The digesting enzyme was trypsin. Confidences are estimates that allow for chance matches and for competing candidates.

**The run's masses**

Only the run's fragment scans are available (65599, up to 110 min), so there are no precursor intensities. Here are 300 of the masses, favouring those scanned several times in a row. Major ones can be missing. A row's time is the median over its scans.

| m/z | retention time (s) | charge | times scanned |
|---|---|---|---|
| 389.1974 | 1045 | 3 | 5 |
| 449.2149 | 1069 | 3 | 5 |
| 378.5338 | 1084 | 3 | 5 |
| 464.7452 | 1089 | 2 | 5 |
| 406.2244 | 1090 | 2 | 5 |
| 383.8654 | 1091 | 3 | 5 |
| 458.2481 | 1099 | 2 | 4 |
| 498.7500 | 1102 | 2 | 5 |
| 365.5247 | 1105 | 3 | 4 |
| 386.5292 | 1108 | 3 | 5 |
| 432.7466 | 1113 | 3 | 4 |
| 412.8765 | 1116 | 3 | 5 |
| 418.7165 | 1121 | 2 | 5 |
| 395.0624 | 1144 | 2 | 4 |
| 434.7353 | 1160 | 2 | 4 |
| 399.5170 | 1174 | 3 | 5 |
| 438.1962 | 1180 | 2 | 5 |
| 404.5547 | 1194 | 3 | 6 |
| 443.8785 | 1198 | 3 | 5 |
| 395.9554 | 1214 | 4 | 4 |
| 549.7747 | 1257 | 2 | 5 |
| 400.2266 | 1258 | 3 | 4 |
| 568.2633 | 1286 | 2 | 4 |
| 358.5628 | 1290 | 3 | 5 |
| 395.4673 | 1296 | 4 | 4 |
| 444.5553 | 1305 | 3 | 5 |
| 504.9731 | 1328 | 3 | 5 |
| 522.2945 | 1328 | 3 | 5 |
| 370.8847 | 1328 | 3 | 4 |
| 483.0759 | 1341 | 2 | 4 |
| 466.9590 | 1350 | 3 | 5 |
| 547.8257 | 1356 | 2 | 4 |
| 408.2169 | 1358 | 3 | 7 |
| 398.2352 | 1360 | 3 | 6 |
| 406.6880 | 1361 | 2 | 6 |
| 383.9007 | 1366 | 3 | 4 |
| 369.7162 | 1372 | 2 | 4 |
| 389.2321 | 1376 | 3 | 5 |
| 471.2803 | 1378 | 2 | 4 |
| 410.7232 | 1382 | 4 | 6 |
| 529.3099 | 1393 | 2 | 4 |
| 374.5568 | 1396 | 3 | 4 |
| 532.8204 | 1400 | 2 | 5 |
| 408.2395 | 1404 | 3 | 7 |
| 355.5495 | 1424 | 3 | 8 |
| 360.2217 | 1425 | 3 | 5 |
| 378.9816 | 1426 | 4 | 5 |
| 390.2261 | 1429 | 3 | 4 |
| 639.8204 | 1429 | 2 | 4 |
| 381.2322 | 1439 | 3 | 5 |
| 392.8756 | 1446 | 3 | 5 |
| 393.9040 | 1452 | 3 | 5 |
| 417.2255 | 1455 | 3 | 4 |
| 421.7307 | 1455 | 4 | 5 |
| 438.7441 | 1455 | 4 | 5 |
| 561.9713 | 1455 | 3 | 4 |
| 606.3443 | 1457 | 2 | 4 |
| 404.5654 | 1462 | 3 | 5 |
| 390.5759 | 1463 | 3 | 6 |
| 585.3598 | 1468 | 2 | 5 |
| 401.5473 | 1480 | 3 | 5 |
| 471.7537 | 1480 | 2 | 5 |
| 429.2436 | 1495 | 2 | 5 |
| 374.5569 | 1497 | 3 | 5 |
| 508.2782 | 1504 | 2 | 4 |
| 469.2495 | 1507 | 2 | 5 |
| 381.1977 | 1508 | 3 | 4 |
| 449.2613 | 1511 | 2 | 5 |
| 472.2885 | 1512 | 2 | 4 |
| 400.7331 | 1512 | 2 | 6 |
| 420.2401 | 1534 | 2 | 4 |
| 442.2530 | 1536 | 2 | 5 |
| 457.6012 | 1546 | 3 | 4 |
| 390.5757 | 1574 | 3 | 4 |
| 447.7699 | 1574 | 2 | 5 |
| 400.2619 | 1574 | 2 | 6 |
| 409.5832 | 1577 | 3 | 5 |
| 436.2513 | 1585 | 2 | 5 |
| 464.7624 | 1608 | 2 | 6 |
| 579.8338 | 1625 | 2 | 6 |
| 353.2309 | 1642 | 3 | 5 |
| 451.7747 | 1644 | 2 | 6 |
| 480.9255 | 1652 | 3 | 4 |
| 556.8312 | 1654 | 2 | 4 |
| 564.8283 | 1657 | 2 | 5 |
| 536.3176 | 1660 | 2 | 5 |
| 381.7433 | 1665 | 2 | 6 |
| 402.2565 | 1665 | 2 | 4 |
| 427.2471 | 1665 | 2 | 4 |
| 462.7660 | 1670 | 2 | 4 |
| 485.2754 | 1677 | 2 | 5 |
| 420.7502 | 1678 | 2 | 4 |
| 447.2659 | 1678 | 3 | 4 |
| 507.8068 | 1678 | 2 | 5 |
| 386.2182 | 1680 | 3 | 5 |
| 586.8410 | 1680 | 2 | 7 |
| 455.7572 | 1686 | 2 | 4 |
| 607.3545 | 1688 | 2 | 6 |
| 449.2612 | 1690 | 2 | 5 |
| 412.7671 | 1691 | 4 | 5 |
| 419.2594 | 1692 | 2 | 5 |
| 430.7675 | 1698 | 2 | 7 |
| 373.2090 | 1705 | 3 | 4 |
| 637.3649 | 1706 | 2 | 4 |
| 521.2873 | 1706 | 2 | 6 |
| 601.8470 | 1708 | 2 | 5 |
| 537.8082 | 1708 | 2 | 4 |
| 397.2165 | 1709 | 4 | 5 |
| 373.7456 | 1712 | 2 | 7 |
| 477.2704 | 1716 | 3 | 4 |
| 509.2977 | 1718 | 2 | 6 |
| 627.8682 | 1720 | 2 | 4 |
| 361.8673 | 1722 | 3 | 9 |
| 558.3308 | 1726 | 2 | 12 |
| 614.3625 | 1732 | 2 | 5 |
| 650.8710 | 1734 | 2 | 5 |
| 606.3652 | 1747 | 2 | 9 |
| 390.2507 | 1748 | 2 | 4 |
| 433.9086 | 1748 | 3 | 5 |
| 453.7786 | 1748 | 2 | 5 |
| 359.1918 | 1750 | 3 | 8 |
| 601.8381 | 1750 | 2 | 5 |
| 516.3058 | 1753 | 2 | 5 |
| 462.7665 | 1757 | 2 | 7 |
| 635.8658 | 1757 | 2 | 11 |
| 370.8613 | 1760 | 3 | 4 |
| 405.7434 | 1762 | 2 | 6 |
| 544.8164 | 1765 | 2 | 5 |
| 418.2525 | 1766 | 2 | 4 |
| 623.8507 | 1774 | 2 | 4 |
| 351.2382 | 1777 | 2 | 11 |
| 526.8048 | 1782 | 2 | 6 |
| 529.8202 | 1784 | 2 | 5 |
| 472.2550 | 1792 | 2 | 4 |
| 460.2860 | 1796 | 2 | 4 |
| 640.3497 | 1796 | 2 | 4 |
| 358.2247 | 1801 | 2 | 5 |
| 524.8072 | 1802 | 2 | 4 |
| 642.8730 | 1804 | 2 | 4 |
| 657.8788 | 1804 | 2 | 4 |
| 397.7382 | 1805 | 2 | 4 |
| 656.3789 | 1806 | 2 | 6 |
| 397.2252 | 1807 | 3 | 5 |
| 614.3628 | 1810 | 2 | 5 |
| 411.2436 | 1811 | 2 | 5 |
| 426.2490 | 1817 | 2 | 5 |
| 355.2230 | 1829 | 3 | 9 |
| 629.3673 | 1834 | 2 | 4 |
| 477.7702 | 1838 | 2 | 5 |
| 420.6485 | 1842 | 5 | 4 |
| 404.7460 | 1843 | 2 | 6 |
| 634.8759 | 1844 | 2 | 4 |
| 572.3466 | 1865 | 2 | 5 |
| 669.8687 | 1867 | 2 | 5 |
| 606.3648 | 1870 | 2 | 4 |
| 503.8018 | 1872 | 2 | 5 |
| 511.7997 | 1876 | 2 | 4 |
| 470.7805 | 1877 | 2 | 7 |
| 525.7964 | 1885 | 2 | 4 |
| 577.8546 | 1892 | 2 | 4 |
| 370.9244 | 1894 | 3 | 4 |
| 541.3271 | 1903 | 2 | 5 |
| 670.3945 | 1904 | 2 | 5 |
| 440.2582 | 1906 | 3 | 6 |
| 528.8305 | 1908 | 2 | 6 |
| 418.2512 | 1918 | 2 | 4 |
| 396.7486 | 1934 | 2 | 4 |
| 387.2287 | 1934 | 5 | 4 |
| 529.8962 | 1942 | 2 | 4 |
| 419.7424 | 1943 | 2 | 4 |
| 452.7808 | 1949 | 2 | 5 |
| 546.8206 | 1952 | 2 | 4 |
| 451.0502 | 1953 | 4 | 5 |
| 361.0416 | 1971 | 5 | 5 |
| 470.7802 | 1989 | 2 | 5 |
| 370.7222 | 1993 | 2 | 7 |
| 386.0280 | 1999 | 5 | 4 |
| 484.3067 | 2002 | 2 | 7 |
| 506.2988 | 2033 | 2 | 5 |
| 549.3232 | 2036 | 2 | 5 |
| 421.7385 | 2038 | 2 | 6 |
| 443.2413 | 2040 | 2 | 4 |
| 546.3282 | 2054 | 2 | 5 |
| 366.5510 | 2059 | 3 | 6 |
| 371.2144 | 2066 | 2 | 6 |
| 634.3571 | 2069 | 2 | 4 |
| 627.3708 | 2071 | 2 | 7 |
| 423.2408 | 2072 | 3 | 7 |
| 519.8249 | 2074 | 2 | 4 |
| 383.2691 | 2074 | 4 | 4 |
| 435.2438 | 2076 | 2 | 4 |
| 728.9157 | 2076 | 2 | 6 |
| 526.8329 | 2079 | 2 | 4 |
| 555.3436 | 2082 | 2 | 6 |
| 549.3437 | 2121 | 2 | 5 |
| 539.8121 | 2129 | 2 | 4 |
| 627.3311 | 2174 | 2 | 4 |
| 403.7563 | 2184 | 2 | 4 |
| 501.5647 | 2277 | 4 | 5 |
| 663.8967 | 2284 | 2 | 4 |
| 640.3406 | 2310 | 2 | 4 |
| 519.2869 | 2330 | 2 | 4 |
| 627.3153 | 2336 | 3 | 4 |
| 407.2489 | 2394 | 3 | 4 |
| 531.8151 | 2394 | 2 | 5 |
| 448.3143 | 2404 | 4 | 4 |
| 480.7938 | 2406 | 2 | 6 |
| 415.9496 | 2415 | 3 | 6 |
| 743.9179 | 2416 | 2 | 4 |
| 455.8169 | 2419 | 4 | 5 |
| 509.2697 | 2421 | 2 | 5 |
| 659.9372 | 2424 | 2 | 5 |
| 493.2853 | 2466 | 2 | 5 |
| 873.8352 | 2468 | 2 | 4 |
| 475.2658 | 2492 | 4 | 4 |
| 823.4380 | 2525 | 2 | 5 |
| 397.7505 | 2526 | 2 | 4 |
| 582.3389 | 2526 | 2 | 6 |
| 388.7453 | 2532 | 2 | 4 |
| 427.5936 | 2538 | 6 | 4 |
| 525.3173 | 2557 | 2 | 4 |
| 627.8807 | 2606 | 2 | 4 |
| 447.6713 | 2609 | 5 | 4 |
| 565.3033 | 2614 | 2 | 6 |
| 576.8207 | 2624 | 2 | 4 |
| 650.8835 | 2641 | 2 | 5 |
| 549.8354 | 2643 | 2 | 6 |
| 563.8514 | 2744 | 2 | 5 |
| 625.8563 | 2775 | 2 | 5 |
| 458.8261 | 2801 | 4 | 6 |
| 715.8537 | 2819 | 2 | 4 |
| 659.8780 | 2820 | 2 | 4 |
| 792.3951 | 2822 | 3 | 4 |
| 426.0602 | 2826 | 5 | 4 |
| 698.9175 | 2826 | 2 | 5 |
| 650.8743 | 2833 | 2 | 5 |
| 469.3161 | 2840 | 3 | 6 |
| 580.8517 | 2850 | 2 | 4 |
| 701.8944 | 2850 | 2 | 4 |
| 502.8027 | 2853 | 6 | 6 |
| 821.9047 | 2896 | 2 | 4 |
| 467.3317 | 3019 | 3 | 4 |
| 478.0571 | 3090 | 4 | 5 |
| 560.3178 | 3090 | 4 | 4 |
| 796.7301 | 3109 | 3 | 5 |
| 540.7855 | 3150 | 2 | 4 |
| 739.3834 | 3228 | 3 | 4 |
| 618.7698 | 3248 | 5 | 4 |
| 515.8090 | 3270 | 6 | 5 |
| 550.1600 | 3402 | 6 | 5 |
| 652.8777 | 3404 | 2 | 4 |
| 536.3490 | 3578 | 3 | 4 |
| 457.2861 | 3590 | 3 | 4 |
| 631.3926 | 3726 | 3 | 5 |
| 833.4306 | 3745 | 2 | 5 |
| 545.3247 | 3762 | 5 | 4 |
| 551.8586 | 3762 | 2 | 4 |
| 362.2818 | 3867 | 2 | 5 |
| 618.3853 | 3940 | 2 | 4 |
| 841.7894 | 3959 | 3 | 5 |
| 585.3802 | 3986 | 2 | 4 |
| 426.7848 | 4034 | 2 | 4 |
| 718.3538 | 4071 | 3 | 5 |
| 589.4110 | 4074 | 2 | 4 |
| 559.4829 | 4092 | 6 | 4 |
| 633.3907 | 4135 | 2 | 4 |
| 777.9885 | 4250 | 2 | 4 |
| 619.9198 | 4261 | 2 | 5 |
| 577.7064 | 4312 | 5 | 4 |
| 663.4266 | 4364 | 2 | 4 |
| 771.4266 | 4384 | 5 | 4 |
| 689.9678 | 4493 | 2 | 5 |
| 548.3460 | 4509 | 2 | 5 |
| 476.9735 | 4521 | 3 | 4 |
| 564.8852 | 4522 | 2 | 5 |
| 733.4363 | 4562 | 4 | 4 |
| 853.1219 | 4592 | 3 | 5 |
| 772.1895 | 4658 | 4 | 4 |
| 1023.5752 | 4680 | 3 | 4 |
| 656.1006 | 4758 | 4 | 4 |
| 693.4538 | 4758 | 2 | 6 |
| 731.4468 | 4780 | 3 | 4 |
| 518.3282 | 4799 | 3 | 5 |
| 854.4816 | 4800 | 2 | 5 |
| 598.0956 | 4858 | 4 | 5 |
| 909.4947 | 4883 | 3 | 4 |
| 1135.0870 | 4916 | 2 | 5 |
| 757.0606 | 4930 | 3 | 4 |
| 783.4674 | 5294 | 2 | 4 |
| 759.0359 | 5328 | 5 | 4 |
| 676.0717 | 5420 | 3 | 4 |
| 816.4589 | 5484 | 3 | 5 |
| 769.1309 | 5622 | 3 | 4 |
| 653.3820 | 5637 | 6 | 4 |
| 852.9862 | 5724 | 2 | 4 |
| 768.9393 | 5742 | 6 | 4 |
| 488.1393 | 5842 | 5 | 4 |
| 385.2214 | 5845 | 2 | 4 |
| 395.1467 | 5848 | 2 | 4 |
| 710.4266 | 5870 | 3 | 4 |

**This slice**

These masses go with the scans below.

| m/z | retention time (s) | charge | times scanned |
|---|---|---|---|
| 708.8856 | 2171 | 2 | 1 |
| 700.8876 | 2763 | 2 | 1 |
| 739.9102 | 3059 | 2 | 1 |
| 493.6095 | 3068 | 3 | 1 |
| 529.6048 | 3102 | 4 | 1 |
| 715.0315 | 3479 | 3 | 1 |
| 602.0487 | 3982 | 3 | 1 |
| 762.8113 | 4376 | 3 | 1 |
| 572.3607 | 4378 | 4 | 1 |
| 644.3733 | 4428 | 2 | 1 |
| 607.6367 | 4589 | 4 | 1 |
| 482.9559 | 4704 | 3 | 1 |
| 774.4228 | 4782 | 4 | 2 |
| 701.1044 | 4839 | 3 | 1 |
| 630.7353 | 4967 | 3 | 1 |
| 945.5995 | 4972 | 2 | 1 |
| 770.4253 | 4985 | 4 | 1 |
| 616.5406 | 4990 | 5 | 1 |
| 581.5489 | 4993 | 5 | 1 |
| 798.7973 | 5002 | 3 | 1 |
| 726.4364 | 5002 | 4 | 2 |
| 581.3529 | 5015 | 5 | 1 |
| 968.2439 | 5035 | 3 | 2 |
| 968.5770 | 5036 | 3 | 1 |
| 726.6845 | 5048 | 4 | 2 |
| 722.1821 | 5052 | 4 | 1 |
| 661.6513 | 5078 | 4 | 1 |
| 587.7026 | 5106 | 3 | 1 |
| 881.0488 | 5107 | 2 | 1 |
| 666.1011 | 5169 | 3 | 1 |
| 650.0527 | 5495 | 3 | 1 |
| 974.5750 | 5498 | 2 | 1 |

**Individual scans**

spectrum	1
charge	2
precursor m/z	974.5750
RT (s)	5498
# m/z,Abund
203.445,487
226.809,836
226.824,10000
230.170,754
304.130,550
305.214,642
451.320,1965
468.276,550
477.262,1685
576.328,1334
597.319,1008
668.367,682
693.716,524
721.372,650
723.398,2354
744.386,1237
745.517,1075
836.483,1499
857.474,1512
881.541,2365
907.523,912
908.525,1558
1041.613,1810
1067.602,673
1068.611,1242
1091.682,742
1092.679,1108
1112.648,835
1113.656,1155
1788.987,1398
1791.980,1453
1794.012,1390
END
Fragment annotation:
451.320 y1
881.541 y5
1091.682 y7
468.276 b1
597.319 b2
744.386 b3
857.474 b4
1067.602 b6
305.214 cleaved tag
Assignment: [TMTpro]-YEFLPIPSFVK[TMTpro], 99%

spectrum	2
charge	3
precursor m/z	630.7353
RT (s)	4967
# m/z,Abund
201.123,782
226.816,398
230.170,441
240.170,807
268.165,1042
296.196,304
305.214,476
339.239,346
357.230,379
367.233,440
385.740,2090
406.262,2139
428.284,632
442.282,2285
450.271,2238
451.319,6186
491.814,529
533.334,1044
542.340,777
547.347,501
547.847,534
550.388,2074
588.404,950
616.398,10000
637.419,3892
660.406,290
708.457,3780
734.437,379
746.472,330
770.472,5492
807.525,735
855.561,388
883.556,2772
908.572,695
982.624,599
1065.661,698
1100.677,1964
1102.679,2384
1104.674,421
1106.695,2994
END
Fragment annotation:
451.319 y1
550.388 y2
637.419 y3
708.457 y4
807.525 y5
908.572 y6
406.262 b1
616.398 b3
770.472 b5
883.556 b6
982.624 b7
1065.661 b8-H2O
588.404 a3
855.561 a6
201.123 internal VT
268.165 internal LPG
367.233 internal PGLV
305.214 cleaved tag
Assignment: [TMTpro]-TPLPGLVTVASVK[TMTpro], 99%

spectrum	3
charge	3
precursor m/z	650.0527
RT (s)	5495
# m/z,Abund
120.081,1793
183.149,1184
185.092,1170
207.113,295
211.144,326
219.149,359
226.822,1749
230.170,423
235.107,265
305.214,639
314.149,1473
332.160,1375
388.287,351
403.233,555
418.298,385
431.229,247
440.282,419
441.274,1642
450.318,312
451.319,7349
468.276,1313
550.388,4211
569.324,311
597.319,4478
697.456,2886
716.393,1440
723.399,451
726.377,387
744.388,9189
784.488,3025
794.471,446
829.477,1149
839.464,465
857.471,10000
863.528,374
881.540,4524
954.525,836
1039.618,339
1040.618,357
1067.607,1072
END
Same neutral mass as scan 1, in a different charge state and at about the same time. Shared peaks include scan 1's b1, b2, b3, b4, b6, y1 and y5.
Fragment annotation:
451.319 y1
550.388 y2
697.456 y3
784.488 y4
881.540 y5
441.274 y5 2+
468.276 b1
597.319 b2
744.388 b3
857.471 b4
954.525 b5
1067.607 b6
863.528 y5-H2O
726.377 b3-H2O
839.464 b4-H2O
440.282 a1
569.324 a2
716.393 a3
829.477 a4
1039.618 a6
183.149 internal LP-CO
185.092 internal PS
207.113 internal SF-CO
211.144 internal LP
235.107 internal SF
314.149 internal PSF-H2O
332.160 internal PSF
431.229 internal PSFV
120.081 imm F
305.214 cleaved tag
1040.618 a6 M+1
Assignment: [TMTpro]-YEFLPIPSFVK[TMTpro], 99%

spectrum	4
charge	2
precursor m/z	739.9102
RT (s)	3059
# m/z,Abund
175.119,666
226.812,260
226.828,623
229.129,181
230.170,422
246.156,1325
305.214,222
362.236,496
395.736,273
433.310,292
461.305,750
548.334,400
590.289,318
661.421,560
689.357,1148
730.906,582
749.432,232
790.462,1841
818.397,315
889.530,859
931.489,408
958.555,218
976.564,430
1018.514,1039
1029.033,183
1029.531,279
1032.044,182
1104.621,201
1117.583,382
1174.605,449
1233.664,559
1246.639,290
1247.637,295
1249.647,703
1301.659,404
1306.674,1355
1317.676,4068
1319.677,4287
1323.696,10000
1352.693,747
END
Fragment annotation:
175.119 y1
246.156 y2
590.289 y5
689.357 y6
818.397 y7
931.489 y8
1018.514 y9
1117.583 y10
362.236 b1
461.305 b2
548.334 b3
661.421 b4
790.462 b5
889.530 b6
976.564 b7
1104.621 b8
1233.664 b9
229.129 y2-NH3
958.555 b7-H2O
433.310 a2
730.906 parent-H2O 2+
305.214 cleaved tag
Assignment: [TMTpro]-GVSLEVSQEAR, 99%

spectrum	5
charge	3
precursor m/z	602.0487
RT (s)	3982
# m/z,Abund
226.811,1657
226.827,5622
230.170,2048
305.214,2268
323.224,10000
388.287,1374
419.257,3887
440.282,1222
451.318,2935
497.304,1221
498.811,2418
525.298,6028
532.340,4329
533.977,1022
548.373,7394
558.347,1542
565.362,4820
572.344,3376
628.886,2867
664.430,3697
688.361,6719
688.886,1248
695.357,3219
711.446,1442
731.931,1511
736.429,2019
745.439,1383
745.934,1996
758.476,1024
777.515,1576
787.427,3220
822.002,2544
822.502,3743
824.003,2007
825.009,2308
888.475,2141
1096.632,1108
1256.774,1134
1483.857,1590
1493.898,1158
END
Fragment annotation:
451.318 y1
548.373 y2
498.811 b3 2+
572.344 b4 2+
1256.774 b5
628.886 b5 2+
305.214 cleaved tag
Assignment: [TMTpro]-K[TMTpro]MQFLPK[TMTpro], 90%

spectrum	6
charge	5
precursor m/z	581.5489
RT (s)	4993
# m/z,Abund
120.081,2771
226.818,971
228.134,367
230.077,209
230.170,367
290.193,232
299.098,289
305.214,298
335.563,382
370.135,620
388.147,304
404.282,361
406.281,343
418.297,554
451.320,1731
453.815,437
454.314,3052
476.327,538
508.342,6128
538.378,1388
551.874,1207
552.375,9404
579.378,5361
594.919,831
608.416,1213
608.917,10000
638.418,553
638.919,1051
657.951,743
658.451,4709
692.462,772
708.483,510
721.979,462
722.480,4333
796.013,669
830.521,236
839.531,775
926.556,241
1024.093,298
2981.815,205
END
Fragment annotation:
451.320 y1
508.342 y2
579.378 y3
290.193 y3 2+
692.462 y4
839.531 y5
926.556 y6
404.282 b1
454.314 b3 2+
552.375 b5 2+
608.917 b6 2+
658.451 b7 2+
722.480 b8 2+
796.013 b9 2+
830.521 b10-H2O 2+
1024.093 b15-H2O 2+
228.134 internal VQ
230.077 internal N[Deamidated]GG
120.081 imm F
305.214 cleaved tag
Assignment: [TMTpro]-VK[TMTpro]APVIVQFSN[Deamidated]GGASFIAGK[TMTpro], 90%

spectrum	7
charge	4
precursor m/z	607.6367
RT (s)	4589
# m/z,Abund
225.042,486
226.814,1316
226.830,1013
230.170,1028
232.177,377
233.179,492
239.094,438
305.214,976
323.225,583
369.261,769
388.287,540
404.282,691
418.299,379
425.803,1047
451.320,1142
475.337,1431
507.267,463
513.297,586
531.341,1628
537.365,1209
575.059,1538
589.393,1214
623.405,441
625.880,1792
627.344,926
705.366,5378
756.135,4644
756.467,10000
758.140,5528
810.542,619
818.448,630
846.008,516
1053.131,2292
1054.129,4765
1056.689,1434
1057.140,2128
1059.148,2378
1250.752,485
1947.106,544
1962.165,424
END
Fragment annotation:
507.267 y5
705.366 y7
818.448 y8
1250.752 y9
625.880 y9 2+
846.008 y13 2+
369.261 b1 2+
425.803 b2 2+
475.337 b3 2+
589.393 b5 2+
537.365 b6 3+
575.059 b7 3+
305.214 cleaved tag
Assignment: [TMTpro]-K[TMTpro]LVLDK[TMTpro]IPTAFGGR, 99%

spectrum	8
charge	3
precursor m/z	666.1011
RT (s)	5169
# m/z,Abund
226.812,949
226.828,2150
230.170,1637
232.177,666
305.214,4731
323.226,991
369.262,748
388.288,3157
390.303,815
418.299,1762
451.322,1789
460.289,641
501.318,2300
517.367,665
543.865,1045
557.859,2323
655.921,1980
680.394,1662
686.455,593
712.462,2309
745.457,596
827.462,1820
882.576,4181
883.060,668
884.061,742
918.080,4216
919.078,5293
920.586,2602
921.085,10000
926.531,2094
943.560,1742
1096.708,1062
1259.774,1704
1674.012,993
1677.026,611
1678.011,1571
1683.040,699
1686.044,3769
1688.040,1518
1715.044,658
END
Fragment annotation:
460.289 y4
686.455 y6
882.576 y8
1096.708 y10
1259.774 y11
369.262 b1 2+
501.318 b3 2+
557.859 b4 2+
655.921 b6 2+
712.462 b7 2+
305.214 cleaved tag
Assignment: [TMTpro]-K[TMTpro]YTLPVLILTAR, 99%

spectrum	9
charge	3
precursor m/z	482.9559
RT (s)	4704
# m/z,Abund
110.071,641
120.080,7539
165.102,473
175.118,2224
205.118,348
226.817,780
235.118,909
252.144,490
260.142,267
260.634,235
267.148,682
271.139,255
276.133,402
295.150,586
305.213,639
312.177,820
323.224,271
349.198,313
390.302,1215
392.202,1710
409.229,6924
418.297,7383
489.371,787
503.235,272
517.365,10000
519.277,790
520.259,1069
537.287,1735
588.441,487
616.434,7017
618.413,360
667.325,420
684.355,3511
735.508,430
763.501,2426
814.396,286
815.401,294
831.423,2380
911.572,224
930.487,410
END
Fragment annotation:
175.118 y1
312.177 y2
409.229 y3
205.118 y3 2+
537.287 y4
684.355 y5
831.423 y6
930.487 y7
418.297 b1
517.365 b2
616.434 b3
763.501 b4
295.150 y2-NH3
392.202 y3-NH3
519.277 y4-H2O
520.259 y4-NH3
260.634 y4-NH3 2+
667.325 y5-NH3
814.396 y6-NH3
390.302 a1
489.371 a2
588.441 a3
735.508 a4
235.118 internal PH
276.133 internal FQ
110.071 imm H
120.080 imm F
305.213 cleaved tag
815.401 y6-NH3 M+1
Assignment: [TMTpro]-LVVFFQPHR, 99%

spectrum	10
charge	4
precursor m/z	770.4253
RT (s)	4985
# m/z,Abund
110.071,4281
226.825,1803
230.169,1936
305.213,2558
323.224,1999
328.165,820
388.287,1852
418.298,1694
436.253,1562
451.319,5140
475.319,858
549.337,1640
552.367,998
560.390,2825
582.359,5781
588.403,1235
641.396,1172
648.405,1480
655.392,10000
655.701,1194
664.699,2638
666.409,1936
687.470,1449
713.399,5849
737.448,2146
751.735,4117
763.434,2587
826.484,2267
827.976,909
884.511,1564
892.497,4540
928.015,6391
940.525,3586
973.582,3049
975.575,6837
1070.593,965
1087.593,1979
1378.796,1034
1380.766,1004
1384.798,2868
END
Fragment annotation:
451.319 y1
582.359 y2
713.399 y3
826.484 y4
940.525 y5
1087.593 y6
436.253 b1
549.337 b2
648.405 b3
763.434 b4
655.392 b6 2+
827.976 b9 2+
892.497 b10 2+
928.015 b11 2+
664.699 b12 3+
751.735 b14 3+
110.071 imm H
305.213 cleaved tag
Assignment: [TMTpro]-MLVDNK[TMTpro]PFTEAHFNLMMK[TMTpro], 99%

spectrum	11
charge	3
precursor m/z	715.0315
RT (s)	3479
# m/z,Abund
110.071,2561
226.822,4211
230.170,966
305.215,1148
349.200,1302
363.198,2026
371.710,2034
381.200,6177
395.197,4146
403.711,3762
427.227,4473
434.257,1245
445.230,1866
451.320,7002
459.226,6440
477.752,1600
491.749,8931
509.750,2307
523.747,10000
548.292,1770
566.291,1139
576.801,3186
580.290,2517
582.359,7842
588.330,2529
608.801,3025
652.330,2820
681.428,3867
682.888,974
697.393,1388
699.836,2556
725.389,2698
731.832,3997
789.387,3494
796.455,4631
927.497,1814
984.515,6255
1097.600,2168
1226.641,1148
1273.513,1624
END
Fragment annotation:
451.320 y1
582.359 y2
681.428 y3
796.455 y4
927.497 y5
984.515 y6
1097.600 y7
1226.641 y8
434.257 b1
652.330 b3
789.387 b4
395.197 b4 2+
459.226 b5 2+
523.747 b6 2+
580.290 b7 2+
608.801 b8 2+
731.832 b10 2+
588.330 b3-CH4SO
725.389 b4-CH4SO
110.071 imm H
305.215 cleaved tag
Assignment: [TMTpro]-EM[Oxidation]AHQELGMDVMK[TMTpro], 99%

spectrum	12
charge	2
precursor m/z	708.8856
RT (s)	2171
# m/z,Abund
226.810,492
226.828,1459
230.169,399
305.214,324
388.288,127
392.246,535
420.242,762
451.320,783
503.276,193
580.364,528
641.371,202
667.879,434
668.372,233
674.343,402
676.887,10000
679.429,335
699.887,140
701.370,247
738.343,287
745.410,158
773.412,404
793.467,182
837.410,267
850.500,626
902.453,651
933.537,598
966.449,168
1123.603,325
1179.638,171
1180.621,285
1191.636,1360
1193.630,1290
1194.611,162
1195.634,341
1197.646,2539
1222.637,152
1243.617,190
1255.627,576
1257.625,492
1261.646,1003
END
Fragment annotation:
451.320 y1
580.364 y2
679.429 y3
793.467 y4
850.500 y5
420.242 b1
738.343 b4
837.410 b5
966.449 b6
933.537 y6-CH4SO
503.276 b2-CH4SO
674.343 b4-CH4SO
773.412 b5-CH4SO
902.453 b6-CH4SO
392.246 a1
676.887 parent-CH4SO 2+
699.887 parent-H2O 2+
305.214 cleaved tag
Assignment: [TMTpro]-DM[Oxidation]GNVEK[TMTpro], 99%

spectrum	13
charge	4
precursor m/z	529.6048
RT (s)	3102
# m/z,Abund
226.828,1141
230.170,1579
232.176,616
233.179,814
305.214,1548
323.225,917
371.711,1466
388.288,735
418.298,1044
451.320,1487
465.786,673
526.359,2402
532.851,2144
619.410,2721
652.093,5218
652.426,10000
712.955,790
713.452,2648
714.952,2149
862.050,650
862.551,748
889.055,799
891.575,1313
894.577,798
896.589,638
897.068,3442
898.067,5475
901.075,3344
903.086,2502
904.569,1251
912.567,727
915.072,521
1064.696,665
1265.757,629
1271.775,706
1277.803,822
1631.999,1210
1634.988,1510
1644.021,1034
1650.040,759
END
Fragment annotation:
451.320 y1
619.410 y3
526.359 y4 2+
418.298 b1
1064.696 b4
532.851 b4 2+
305.214 cleaved tag
Assignment: [TMTpro]-IK[TMTpro]VDK[TMTpro]PAK[TMTpro], 99%

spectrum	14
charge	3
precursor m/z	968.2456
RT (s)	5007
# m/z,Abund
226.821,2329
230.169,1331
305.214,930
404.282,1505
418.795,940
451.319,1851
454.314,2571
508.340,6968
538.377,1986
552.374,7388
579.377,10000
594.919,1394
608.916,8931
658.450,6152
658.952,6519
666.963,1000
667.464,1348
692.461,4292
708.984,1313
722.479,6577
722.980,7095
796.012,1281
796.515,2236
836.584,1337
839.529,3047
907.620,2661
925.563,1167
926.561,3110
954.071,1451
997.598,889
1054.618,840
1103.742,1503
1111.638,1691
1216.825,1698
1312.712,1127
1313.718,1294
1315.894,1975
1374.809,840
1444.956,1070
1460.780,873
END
Relative to scan 6, this peptide measures about 0.99 Da lighter. The peaks in common include scan 6's b8 2+, b9 2+, y1, y2, y3, y4, y5 and y6.
Fragment annotation:
451.319 y1
508.340 y2
579.377 y3
692.461 y4
839.529 y5
926.561 y6
997.598 y7
1054.618 y8
1111.638 y9
1312.712 y11
404.282 b1
836.584 b2
418.795 b2 2+
907.620 b3
454.314 b3 2+
1103.742 b5
552.374 b5 2+
1216.825 b6
608.916 b6 2+
1315.894 b7
658.450 b7 2+
722.479 b8 2+
796.012 b9 2+
305.214 cleaved tag
658.952 b7 2+ M+1
722.980 b8 2+ M+1
796.515 b9 2+ M+1
1313.718 y11 M+1
Assignment: [TMTpro]-VK[TMTpro]APVIVQFSNGGASFIAGK[TMTpro], 99%

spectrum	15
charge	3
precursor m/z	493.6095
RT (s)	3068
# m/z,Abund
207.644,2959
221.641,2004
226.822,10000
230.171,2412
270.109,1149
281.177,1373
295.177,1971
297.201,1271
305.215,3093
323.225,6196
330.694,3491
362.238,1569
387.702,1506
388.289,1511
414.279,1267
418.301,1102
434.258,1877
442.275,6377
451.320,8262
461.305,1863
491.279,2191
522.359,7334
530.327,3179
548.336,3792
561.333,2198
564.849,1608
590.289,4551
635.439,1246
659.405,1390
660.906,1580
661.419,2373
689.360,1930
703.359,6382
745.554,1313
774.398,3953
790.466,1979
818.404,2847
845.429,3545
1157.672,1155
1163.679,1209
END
Same neutral mass as scan 4, at another charge and at about the same time. Shared peaks include scan 4's b1, b2, b3, b4, b5, y5, y6 and y7.
Fragment annotation:
590.289 y5
689.360 y6
818.404 y7
362.238 b1
461.305 b2
548.336 b3
661.419 b4
790.466 b5
530.327 b3-H2O
305.215 cleaved tag
Assignment: [TMTpro]-GVSLEVSQEAR, 99%

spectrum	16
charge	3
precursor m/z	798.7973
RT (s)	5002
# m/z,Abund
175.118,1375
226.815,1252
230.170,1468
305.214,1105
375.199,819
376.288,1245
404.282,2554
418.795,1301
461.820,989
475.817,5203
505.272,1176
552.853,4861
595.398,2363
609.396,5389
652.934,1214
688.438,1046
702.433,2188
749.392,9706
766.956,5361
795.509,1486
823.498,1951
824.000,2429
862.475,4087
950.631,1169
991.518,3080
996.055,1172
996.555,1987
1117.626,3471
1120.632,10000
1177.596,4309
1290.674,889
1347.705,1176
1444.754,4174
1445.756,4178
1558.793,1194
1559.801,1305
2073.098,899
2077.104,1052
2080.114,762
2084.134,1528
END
Fragment annotation:
175.118 y1
505.272 y5
749.392 y7
375.199 y7 2+
862.475 y8
991.518 y9
1177.596 y10
1290.674 y11
1347.705 y12
1444.754 y13
1558.793 y14
996.055 y15 2+
404.282 b1
418.795 b2 2+
950.631 b3
475.817 b3 2+
552.853 b5 2+
609.396 b6 2+
702.433 b7 2+
766.956 b8 2+
823.498 b9 2+
376.288 a1
305.214 cleaved tag
824.000 b9 2+ M+1
996.555 y15 2+ M+1
1445.756 y13 M+1
1559.801 y14 M+1
Assignment: [TMTpro]-VK[TMTpro]NPGLWELPFGTTAR, 99%

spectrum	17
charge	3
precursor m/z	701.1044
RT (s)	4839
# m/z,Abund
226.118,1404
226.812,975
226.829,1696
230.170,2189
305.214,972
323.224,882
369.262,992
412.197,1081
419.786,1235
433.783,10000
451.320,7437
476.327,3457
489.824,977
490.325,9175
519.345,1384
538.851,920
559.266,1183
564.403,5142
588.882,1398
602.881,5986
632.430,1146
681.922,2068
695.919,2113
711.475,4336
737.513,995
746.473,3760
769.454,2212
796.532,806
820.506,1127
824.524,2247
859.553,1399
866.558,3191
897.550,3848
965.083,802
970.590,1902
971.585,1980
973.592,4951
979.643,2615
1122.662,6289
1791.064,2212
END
Fragment annotation:
451.320 y1
564.403 y2
711.475 y3
897.550 y4
1122.662 y6
737.513 b1
369.262 b1 2+
866.558 b2
433.783 b2 2+
979.643 b3
490.325 b3 2+
538.851 b4 2+
602.881 b5 2+
695.919 b6 2+
769.454 b7 2+
226.118 internal PQ
412.197 internal PQW
559.266 internal PQWF
305.214 cleaved tag
Assignment: [TMTpro]-K[TMTpro]EIPQWFIK[TMTpro], 99%

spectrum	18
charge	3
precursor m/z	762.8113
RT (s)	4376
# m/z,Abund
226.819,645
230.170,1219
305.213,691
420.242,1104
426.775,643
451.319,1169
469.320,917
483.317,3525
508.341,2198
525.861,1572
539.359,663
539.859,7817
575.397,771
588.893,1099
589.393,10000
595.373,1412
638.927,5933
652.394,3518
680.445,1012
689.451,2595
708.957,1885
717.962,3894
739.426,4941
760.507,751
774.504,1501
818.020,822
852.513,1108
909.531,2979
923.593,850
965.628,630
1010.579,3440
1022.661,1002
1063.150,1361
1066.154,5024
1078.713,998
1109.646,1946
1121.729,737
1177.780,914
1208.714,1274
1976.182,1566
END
Fragment annotation:
451.319 y1
508.341 y2
595.373 y3
652.394 y4
739.426 y5
852.513 y6
909.531 y7
1010.579 y8
1109.646 y9
1208.714 y10
420.242 b1
426.775 b2 2+
965.628 b3
483.317 b3 2+
1078.713 b4
539.859 b4 2+
1177.780 b5
589.393 b5 2+
638.927 b6 2+
689.451 b7 2+
717.962 b8 2+
774.504 b9 2+
818.020 b10 2+
680.445 b7-H2O 2+
708.957 b8-H2O 2+
305.213 cleaved tag
Assignment: [TMTpro]-DK[TMTpro]LIVVTGLSGSGK[TMTpro], 99%

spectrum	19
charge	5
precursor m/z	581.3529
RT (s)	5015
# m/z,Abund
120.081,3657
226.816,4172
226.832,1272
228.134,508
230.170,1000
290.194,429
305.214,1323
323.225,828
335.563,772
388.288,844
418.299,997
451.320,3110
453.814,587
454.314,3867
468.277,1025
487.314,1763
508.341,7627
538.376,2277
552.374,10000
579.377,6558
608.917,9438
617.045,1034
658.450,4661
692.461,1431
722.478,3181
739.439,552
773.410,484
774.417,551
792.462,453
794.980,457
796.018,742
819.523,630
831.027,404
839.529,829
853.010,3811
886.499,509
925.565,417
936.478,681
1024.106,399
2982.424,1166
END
Same neutral mass as scan 14, at another charge and at about the same time. The peaks in common include that scan's b7 2+, b8 2+, b9 2+, y1, y2, y3, y4 and y5.
Fragment annotation:
451.320 y1
508.341 y2
579.377 y3
290.194 y3 2+
692.461 y4
839.529 y5
454.314 b3 2+
552.374 b5 2+
608.917 b6 2+
658.450 b7 2+
722.478 b8 2+
796.018 b9 2+
228.134 internal VQ
120.081 imm F
305.214 cleaved tag
Assignment: [TMTpro]-VK[TMTpro]APVIVQFSNGGASFIAGK[TMTpro], 99%

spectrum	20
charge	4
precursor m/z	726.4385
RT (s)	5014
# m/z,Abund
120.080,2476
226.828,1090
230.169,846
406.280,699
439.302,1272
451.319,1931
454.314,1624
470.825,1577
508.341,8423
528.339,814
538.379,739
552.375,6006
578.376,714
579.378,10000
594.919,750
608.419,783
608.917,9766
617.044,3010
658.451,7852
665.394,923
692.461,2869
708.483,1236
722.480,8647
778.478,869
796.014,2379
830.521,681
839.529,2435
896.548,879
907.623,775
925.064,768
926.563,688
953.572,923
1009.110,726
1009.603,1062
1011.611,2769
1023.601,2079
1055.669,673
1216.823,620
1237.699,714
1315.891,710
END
Same neutral mass as scan 19, at another charge and at about the same time. The peaks in common include that scan's b7 2+, b8 2+, b9 2+, y1, y2, y3, y4 and y5.
Fragment annotation:
451.319 y1
508.341 y2
579.378 y3
692.461 y4
839.529 y5
926.563 y6
907.623 b3
454.314 b3 2+
552.375 b5 2+
1216.823 b6
608.917 b6 2+
1315.891 b7
658.451 b7 2+
722.480 b8 2+
796.014 b9 2+
896.548 b11 2+
925.064 b12 2+
953.572 b13 2+
830.521 b10-H2O 2+
1023.601 b15-H2O 2+
120.080 imm F
Assignment: [TMTpro]-VK[TMTpro]APVIVQFSNGGASFIAGK[TMTpro], 99%

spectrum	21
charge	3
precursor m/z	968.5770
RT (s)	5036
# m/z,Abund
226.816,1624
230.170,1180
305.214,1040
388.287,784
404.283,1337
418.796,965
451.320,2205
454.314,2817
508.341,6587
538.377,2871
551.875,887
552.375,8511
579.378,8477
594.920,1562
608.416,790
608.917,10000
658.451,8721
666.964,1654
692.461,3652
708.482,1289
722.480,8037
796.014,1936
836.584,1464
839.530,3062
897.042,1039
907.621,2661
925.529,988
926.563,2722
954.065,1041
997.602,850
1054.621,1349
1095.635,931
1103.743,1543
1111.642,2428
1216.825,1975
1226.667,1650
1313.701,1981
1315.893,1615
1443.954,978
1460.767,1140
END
The same neutral mass as scan 6, at another charge. Shared peaks include scan 6's b8 2+, b9 2+, y1, y2, y3, y4, y5 and y6.
Fragment annotation:
451.320 y1
508.341 y2
579.378 y3
692.461 y4
839.530 y5
926.563 y6
997.602 y7
1054.621 y8
1111.642 y9
1226.667 y10
1313.701 y11
1460.767 y12
404.283 b1
836.584 b2
418.796 b2 2+
907.621 b3
454.314 b3 2+
1103.743 b5
552.375 b5 2+
1216.825 b6
608.917 b6 2+
1315.893 b7
658.451 b7 2+
1443.954 b8
722.480 b8 2+
796.014 b9 2+
897.042 b11 2+
954.065 b13 2+
305.214 cleaved tag
Assignment: [TMTpro]-VK[TMTpro]APVIVQFSN[Deamidated]GGASFIAGK[TMTpro], 99%

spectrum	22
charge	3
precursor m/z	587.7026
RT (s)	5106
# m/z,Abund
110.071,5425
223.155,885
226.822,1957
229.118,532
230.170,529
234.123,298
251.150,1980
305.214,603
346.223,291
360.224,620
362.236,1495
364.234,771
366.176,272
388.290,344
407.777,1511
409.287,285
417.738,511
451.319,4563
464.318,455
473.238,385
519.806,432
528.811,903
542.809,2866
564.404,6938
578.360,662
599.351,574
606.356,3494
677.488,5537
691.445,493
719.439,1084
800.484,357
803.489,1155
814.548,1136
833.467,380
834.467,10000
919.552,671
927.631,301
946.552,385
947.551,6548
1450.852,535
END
Fragment annotation:
451.319 y1
564.404 y2
677.488 y3
814.548 y4
407.777 y4 2+
927.631 y5
464.318 y5 2+
362.236 b1
606.356 b3
719.439 b4
834.467 b5
947.551 b6
542.809 b7 2+
599.351 b8 2+
578.360 a3
691.445 a4
919.552 a6
223.155 internal LH-CO
229.118 internal ID
251.150 internal LH
364.234 internal LHL
366.176 internal DLH
473.238 internal PFID
110.071 imm H
305.214 cleaved tag
Assignment: [TMTpro]-GPFIDLHLLK[TMTpro], 99%

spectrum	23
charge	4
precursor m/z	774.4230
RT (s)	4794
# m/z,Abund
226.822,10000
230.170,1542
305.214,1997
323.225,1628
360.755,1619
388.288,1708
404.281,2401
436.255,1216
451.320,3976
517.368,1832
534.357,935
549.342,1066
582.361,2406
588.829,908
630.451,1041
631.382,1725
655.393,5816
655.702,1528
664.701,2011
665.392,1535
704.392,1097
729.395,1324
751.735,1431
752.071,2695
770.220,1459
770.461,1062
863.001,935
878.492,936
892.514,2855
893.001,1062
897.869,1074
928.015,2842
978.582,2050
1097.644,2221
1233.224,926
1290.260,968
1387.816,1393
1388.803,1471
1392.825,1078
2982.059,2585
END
Relative to scan 10, this peptide measures about 15.99 Da heavier. The peaks in common include that scan's b1, b2, b6 2+, b11 2+, b12 3+, b14 3+, y1 and y2. Shifted by that mass: scan 10's y3 to 729.395.
Fragment annotation:
451.320 y1
582.361 y2
729.395 y3
436.255 b1
549.342 b2
655.393 b6 2+
928.015 b11 2+
664.701 b12 3+
751.735 b14 3+
305.214 cleaved tag
752.071 b14 3+ M+1
Assignment: [TMTpro]-MLVDNK[TMTpro]PFTEAHFNLM[Oxidation]MK[TMTpro], 98%

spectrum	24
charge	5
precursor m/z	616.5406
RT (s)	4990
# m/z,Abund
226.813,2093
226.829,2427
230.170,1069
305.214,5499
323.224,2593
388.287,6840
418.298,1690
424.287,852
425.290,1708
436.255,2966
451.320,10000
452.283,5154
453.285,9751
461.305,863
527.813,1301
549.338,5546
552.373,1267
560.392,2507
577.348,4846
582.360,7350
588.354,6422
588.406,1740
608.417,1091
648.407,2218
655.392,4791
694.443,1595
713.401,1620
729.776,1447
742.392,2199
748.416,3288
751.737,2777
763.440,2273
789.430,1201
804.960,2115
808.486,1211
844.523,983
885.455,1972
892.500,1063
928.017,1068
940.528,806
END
The same neutral mass as scan 10, at another charge and at about the same time. The peaks in common include that scan's b6 2+, b10 2+, b11 2+, b14 3+, y1, y2, y3 and y5.
Fragment annotation:
451.320 y1
582.360 y2
713.401 y3
940.528 y5
885.455 y12 2+
436.255 b1
549.338 b2
648.407 b3
763.440 b4
655.392 b6 2+
892.500 b10 2+
928.017 b11 2+
751.737 b14 3+
789.430 b15 3+
305.214 cleaved tag
Assignment: [TMTpro]-MLVDNK[TMTpro]PFTEAHFNLMMK[TMTpro], 99%

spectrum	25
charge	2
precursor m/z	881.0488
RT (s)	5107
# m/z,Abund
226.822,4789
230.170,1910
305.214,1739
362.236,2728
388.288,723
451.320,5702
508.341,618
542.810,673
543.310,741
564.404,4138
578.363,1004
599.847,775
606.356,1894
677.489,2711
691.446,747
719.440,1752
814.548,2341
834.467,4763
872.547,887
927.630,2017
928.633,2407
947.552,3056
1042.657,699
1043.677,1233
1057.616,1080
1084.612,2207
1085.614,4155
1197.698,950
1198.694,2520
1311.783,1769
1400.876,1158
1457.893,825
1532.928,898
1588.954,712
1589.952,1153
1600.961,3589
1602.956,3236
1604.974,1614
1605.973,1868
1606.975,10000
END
The same neutral mass as scan 22, in a different charge state and at about the same time. Shared peaks include scan 22's b5, b6, b7 2+, y1, y2, y3, y4 and y5.
Fragment annotation:
451.320 y1
564.404 y2
677.489 y3
814.548 y4
927.630 y5
1042.657 y6
362.236 b1
606.356 b3
719.440 b4
834.467 b5
947.552 b6
1084.612 b7
542.810 b7 2+
1197.698 b8
578.363 a3
691.446 a4
305.214 cleaved tag
543.310 b7 2+ M+1
Assignment: [TMTpro]-GPFIDLHLLK[TMTpro], 99%

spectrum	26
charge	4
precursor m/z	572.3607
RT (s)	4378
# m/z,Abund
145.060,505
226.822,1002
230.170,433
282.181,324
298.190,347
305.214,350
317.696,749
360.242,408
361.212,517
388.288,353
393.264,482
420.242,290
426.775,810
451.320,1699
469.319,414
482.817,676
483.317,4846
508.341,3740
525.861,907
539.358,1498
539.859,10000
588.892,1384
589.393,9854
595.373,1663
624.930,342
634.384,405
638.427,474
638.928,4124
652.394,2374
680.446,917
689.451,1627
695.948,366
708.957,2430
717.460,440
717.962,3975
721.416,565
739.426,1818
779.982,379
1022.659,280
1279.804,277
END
The same neutral mass as scan 18, at another charge and at about the same time. Recurring here: scan 18's b6 2+, b7 2+, b8 2+, y1, y2, y3, y4 and y5.
Fragment annotation:
451.320 y1
508.341 y2
595.373 y3
298.190 y3 2+
652.394 y4
739.426 y5
420.242 b1
426.775 b2 2+
483.317 b3 2+
539.859 b4 2+
589.393 b5 2+
638.928 b6 2+
689.451 b7 2+
717.962 b8 2+
634.384 y4-H2O
317.696 y4-H2O 2+
721.416 y5-H2O
361.212 y5-H2O 2+
680.446 b7-H2O 2+
708.957 b8-H2O 2+
145.060 internal SG
305.214 cleaved tag
Assignment: [TMTpro]-DK[TMTpro]LIVVTGLSGSGK[TMTpro], 99%

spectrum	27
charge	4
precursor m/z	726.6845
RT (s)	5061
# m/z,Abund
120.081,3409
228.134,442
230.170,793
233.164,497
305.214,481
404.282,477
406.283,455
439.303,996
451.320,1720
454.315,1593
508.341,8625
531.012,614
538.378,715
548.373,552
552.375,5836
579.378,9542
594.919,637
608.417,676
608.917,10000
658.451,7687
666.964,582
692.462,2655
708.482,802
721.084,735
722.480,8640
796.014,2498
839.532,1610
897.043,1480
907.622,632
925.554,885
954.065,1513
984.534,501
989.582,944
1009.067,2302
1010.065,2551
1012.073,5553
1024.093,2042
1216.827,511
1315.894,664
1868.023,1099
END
The same neutral mass as scan 21, in a different charge state and at about the same time. The peaks in common include scan 21's b9 2+, b11 2+, b13 2+, y1, y2, y3, y4 and y5.
Fragment annotation:
451.320 y1
508.341 y2
579.378 y3
692.462 y4
839.532 y5
404.282 b1
907.622 b3
454.315 b3 2+
552.375 b5 2+
1216.827 b6
608.917 b6 2+
1315.894 b7
658.451 b7 2+
722.480 b8 2+
796.014 b9 2+
897.043 b11 2+
925.554 b12 2+
954.065 b13 2+
989.582 b14 2+
1024.093 b15-H2O 2+
228.134 internal VQ
120.081 imm F
305.214 cleaved tag
Assignment: [TMTpro]-VK[TMTpro]APVIVQFSN[Deamidated]GGASFIAGK[TMTpro], 95%

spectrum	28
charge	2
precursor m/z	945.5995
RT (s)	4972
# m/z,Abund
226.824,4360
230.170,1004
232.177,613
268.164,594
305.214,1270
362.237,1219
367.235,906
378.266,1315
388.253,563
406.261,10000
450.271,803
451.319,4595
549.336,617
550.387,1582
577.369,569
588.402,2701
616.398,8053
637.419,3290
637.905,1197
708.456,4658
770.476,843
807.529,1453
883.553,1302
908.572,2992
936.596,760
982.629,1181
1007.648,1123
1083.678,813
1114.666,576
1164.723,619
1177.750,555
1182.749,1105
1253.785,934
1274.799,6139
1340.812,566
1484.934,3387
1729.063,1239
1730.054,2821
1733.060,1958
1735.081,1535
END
The same neutral mass as scan 2, in a different charge state and at about the same time. Recurring here: scan 2's b6, b7, y1, y2, y3, y4, y5 and y6.
Fragment annotation:
451.319 y1
550.387 y2
637.419 y3
708.456 y4
807.529 y5
908.572 y6
1007.648 y7
1177.750 y9
1274.799 y10
637.905 y10 2+
1484.934 y12
406.261 b1
616.398 b3
770.476 b5
883.553 b6
982.629 b7
1083.678 b8
1182.749 b9
1253.785 b10
1340.812 b11
1164.723 b9-H2O
378.266 a1
588.402 a3
936.596 parent-H2O 2+
268.164 internal LPG
367.235 internal PGLV
577.369 internal PLPGLV
305.214 cleaved tag
Assignment: [TMTpro]-TPLPGLVTVASVK[TMTpro], 99%

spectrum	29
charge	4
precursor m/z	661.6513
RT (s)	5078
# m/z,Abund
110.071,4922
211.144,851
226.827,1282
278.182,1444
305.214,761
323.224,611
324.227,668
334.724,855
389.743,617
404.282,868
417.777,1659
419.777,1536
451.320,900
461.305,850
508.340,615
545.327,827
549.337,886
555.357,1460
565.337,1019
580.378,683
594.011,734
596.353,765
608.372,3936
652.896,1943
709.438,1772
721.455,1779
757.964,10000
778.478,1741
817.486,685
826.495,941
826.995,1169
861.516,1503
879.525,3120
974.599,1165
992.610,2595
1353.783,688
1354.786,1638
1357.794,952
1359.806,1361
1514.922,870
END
Fragment annotation:
417.777 y4 2+
596.353 y7 2+
652.896 y8 2+
709.438 y9 2+
1514.922 y10
757.964 y10 2+
826.495 y11 2+
404.282 b1
461.305 b2
608.372 b3
721.455 b4
778.478 b5
879.525 b6
992.610 b7
565.337 b8 2+
817.486 y11-H2O 2+
861.516 b6-H2O
974.599 b7-H2O
580.378 a3
211.144 internal PL
324.227 internal PLL
110.071 imm H
305.214 cleaved tag
826.995 y11 2+ M+1
Assignment: [TMTpro]-VGFIGTLHPLLLEDNK[TMTpro]IR, 99%

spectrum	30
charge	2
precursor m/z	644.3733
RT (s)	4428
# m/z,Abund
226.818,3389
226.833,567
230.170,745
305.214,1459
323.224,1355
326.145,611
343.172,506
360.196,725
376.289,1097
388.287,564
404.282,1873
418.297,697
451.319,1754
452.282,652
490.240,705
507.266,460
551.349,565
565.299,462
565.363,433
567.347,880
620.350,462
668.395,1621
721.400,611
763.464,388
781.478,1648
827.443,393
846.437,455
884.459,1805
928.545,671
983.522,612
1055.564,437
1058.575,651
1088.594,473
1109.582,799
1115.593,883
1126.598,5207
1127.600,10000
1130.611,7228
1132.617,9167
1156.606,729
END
Fragment annotation:
360.196 y3
507.266 y4
620.350 y5
721.400 y6
884.459 y7
404.282 b1
567.347 b2
668.395 b3
781.478 b4
928.545 b5
343.172 y3-NH3
490.240 y4-NH3
763.464 b4-H2O
376.289 a1
305.214 cleaved tag
Assignment: [TMTpro]-VYTLFGQR, 99%

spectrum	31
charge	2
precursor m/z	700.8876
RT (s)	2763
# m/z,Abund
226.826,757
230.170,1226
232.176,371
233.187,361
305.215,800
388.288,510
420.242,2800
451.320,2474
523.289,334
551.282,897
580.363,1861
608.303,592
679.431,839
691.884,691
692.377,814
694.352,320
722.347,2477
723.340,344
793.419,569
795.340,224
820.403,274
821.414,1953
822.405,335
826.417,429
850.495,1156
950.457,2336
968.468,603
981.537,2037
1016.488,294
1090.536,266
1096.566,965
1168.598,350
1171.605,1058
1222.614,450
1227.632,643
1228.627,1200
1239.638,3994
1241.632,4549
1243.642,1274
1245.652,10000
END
Against scan 12, this peptide measures about 16.00 Da lighter. The peaks in common include that scan's b1, y1, y2, y3 and y5. Moved by the same mass: scan 12's b4 to 722.347, b5 to 821.414, b6 to 950.457.
Fragment annotation:
451.320 y1
580.363 y2
679.431 y3
850.495 y5
981.537 y6
420.242 b1
551.282 b2
608.303 b3
722.347 b4
821.414 b5
950.457 b6
523.289 a2
694.352 a4
793.419 a5
691.884 parent-H2O 2+
692.377 parent-NH3 2+
305.215 cleaved tag
Assignment: [TMTpro]-DMGNVEK[TMTpro], 99%

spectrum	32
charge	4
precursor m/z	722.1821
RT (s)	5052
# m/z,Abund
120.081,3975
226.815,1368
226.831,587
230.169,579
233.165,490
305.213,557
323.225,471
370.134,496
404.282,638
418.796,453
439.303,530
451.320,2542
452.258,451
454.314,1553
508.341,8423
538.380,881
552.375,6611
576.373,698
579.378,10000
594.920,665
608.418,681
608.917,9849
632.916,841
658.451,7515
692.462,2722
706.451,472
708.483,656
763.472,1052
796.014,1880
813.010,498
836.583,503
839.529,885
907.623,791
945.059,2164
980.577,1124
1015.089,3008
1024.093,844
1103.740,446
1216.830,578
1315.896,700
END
Compared with scan 14, this peptide measures about 17.02 Da lighter. Shared peaks include that scan's b7, b7 2+, b9 2+, y1, y2, y3, y4 and y5.
Fragment annotation:
451.320 y1
508.341 y2
579.378 y3
692.462 y4
839.529 y5
404.282 b1
836.583 b2
418.796 b2 2+
907.623 b3
454.314 b3 2+
1103.740 b5
552.375 b5 2+
1216.830 b6
608.917 b6 2+
1315.896 b7
658.451 b7 2+
796.014 b9 2+
945.059 b13 2+
980.577 b14 2+
1024.093 b15 2+
1015.089 b15-H2O 2+
120.081 imm F
305.213 cleaved tag
Assignment: [TMTpro]-VK[TMTpro]APVIVQFSN[Ammonia-loss]GGASFIAGK[TMTpro], 70%

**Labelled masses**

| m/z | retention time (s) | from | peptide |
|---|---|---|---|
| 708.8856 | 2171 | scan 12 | [TMTpro]-DM[Oxidation]GNVEK[TMTpro] |
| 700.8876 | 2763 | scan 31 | [TMTpro]-DMGNVEK[TMTpro] |
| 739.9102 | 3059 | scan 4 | [TMTpro]-GVSLEVSQEAR |
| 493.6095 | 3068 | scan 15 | [TMTpro]-GVSLEVSQEAR |
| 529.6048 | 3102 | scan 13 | [TMTpro]-IK[TMTpro]VDK[TMTpro]PAK[TMTpro] |
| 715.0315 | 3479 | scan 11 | [TMTpro]-EM[Oxidation]AHQELGMDVMK[TMTpro] |
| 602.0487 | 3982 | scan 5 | [TMTpro]-K[TMTpro]MQFLPK[TMTpro] |
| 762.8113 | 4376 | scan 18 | [TMTpro]-DK[TMTpro]LIVVTGLSGSGK[TMTpro] |
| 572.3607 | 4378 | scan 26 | [TMTpro]-DK[TMTpro]LIVVTGLSGSGK[TMTpro] |
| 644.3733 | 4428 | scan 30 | [TMTpro]-VYTLFGQR |
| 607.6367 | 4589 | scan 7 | [TMTpro]-K[TMTpro]LVLDK[TMTpro]IPTAFGGR |
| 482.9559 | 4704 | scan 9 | [TMTpro]-LVVFFQPHR |
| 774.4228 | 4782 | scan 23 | [TMTpro]-MLVDNK[TMTpro]PFTEAHFNLM[Oxidation]MK[TMTpro] |
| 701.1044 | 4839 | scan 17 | [TMTpro]-K[TMTpro]EIPQWFIK[TMTpro] |
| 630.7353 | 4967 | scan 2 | [TMTpro]-TPLPGLVTVASVK[TMTpro] |
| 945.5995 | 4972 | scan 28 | [TMTpro]-TPLPGLVTVASVK[TMTpro] |
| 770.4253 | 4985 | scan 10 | [TMTpro]-MLVDNK[TMTpro]PFTEAHFNLMMK[TMTpro] |
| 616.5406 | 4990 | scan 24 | [TMTpro]-MLVDNK[TMTpro]PFTEAHFNLMMK[TMTpro] |
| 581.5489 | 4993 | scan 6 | [TMTpro]-VK[TMTpro]APVIVQFSN[Deamidated]GGASFIAGK[TMTpro] |
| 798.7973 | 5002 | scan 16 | [TMTpro]-VK[TMTpro]NPGLWELPFGTTAR |
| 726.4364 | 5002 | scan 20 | [TMTpro]-VK[TMTpro]APVIVQFSNGGASFIAGK[TMTpro] |
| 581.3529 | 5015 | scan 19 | [TMTpro]-VK[TMTpro]APVIVQFSNGGASFIAGK[TMTpro] |
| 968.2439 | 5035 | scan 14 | [TMTpro]-VK[TMTpro]APVIVQFSNGGASFIAGK[TMTpro] |
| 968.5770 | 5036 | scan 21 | [TMTpro]-VK[TMTpro]APVIVQFSN[Deamidated]GGASFIAGK[TMTpro] |
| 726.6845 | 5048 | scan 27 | [TMTpro]-VK[TMTpro]APVIVQFSN[Deamidated]GGASFIAGK[TMTpro] |
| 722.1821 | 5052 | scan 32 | [TMTpro]-VK[TMTpro]APVIVQFSN[Ammonia-loss]GGASFIAGK[TMTpro] (uncertain) |
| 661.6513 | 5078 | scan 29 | [TMTpro]-VGFIGTLHPLLLEDNK[TMTpro]IR |
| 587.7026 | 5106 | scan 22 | [TMTpro]-GPFIDLHLLK[TMTpro] |
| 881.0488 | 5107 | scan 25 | [TMTpro]-GPFIDLHLLK[TMTpro] |
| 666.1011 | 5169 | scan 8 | [TMTpro]-K[TMTpro]YTLPVLILTAR |
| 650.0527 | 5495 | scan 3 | [TMTpro]-YEFLPIPSFVK[TMTpro] |
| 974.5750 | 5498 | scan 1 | [TMTpro]-YEFLPIPSFVK[TMTpro] |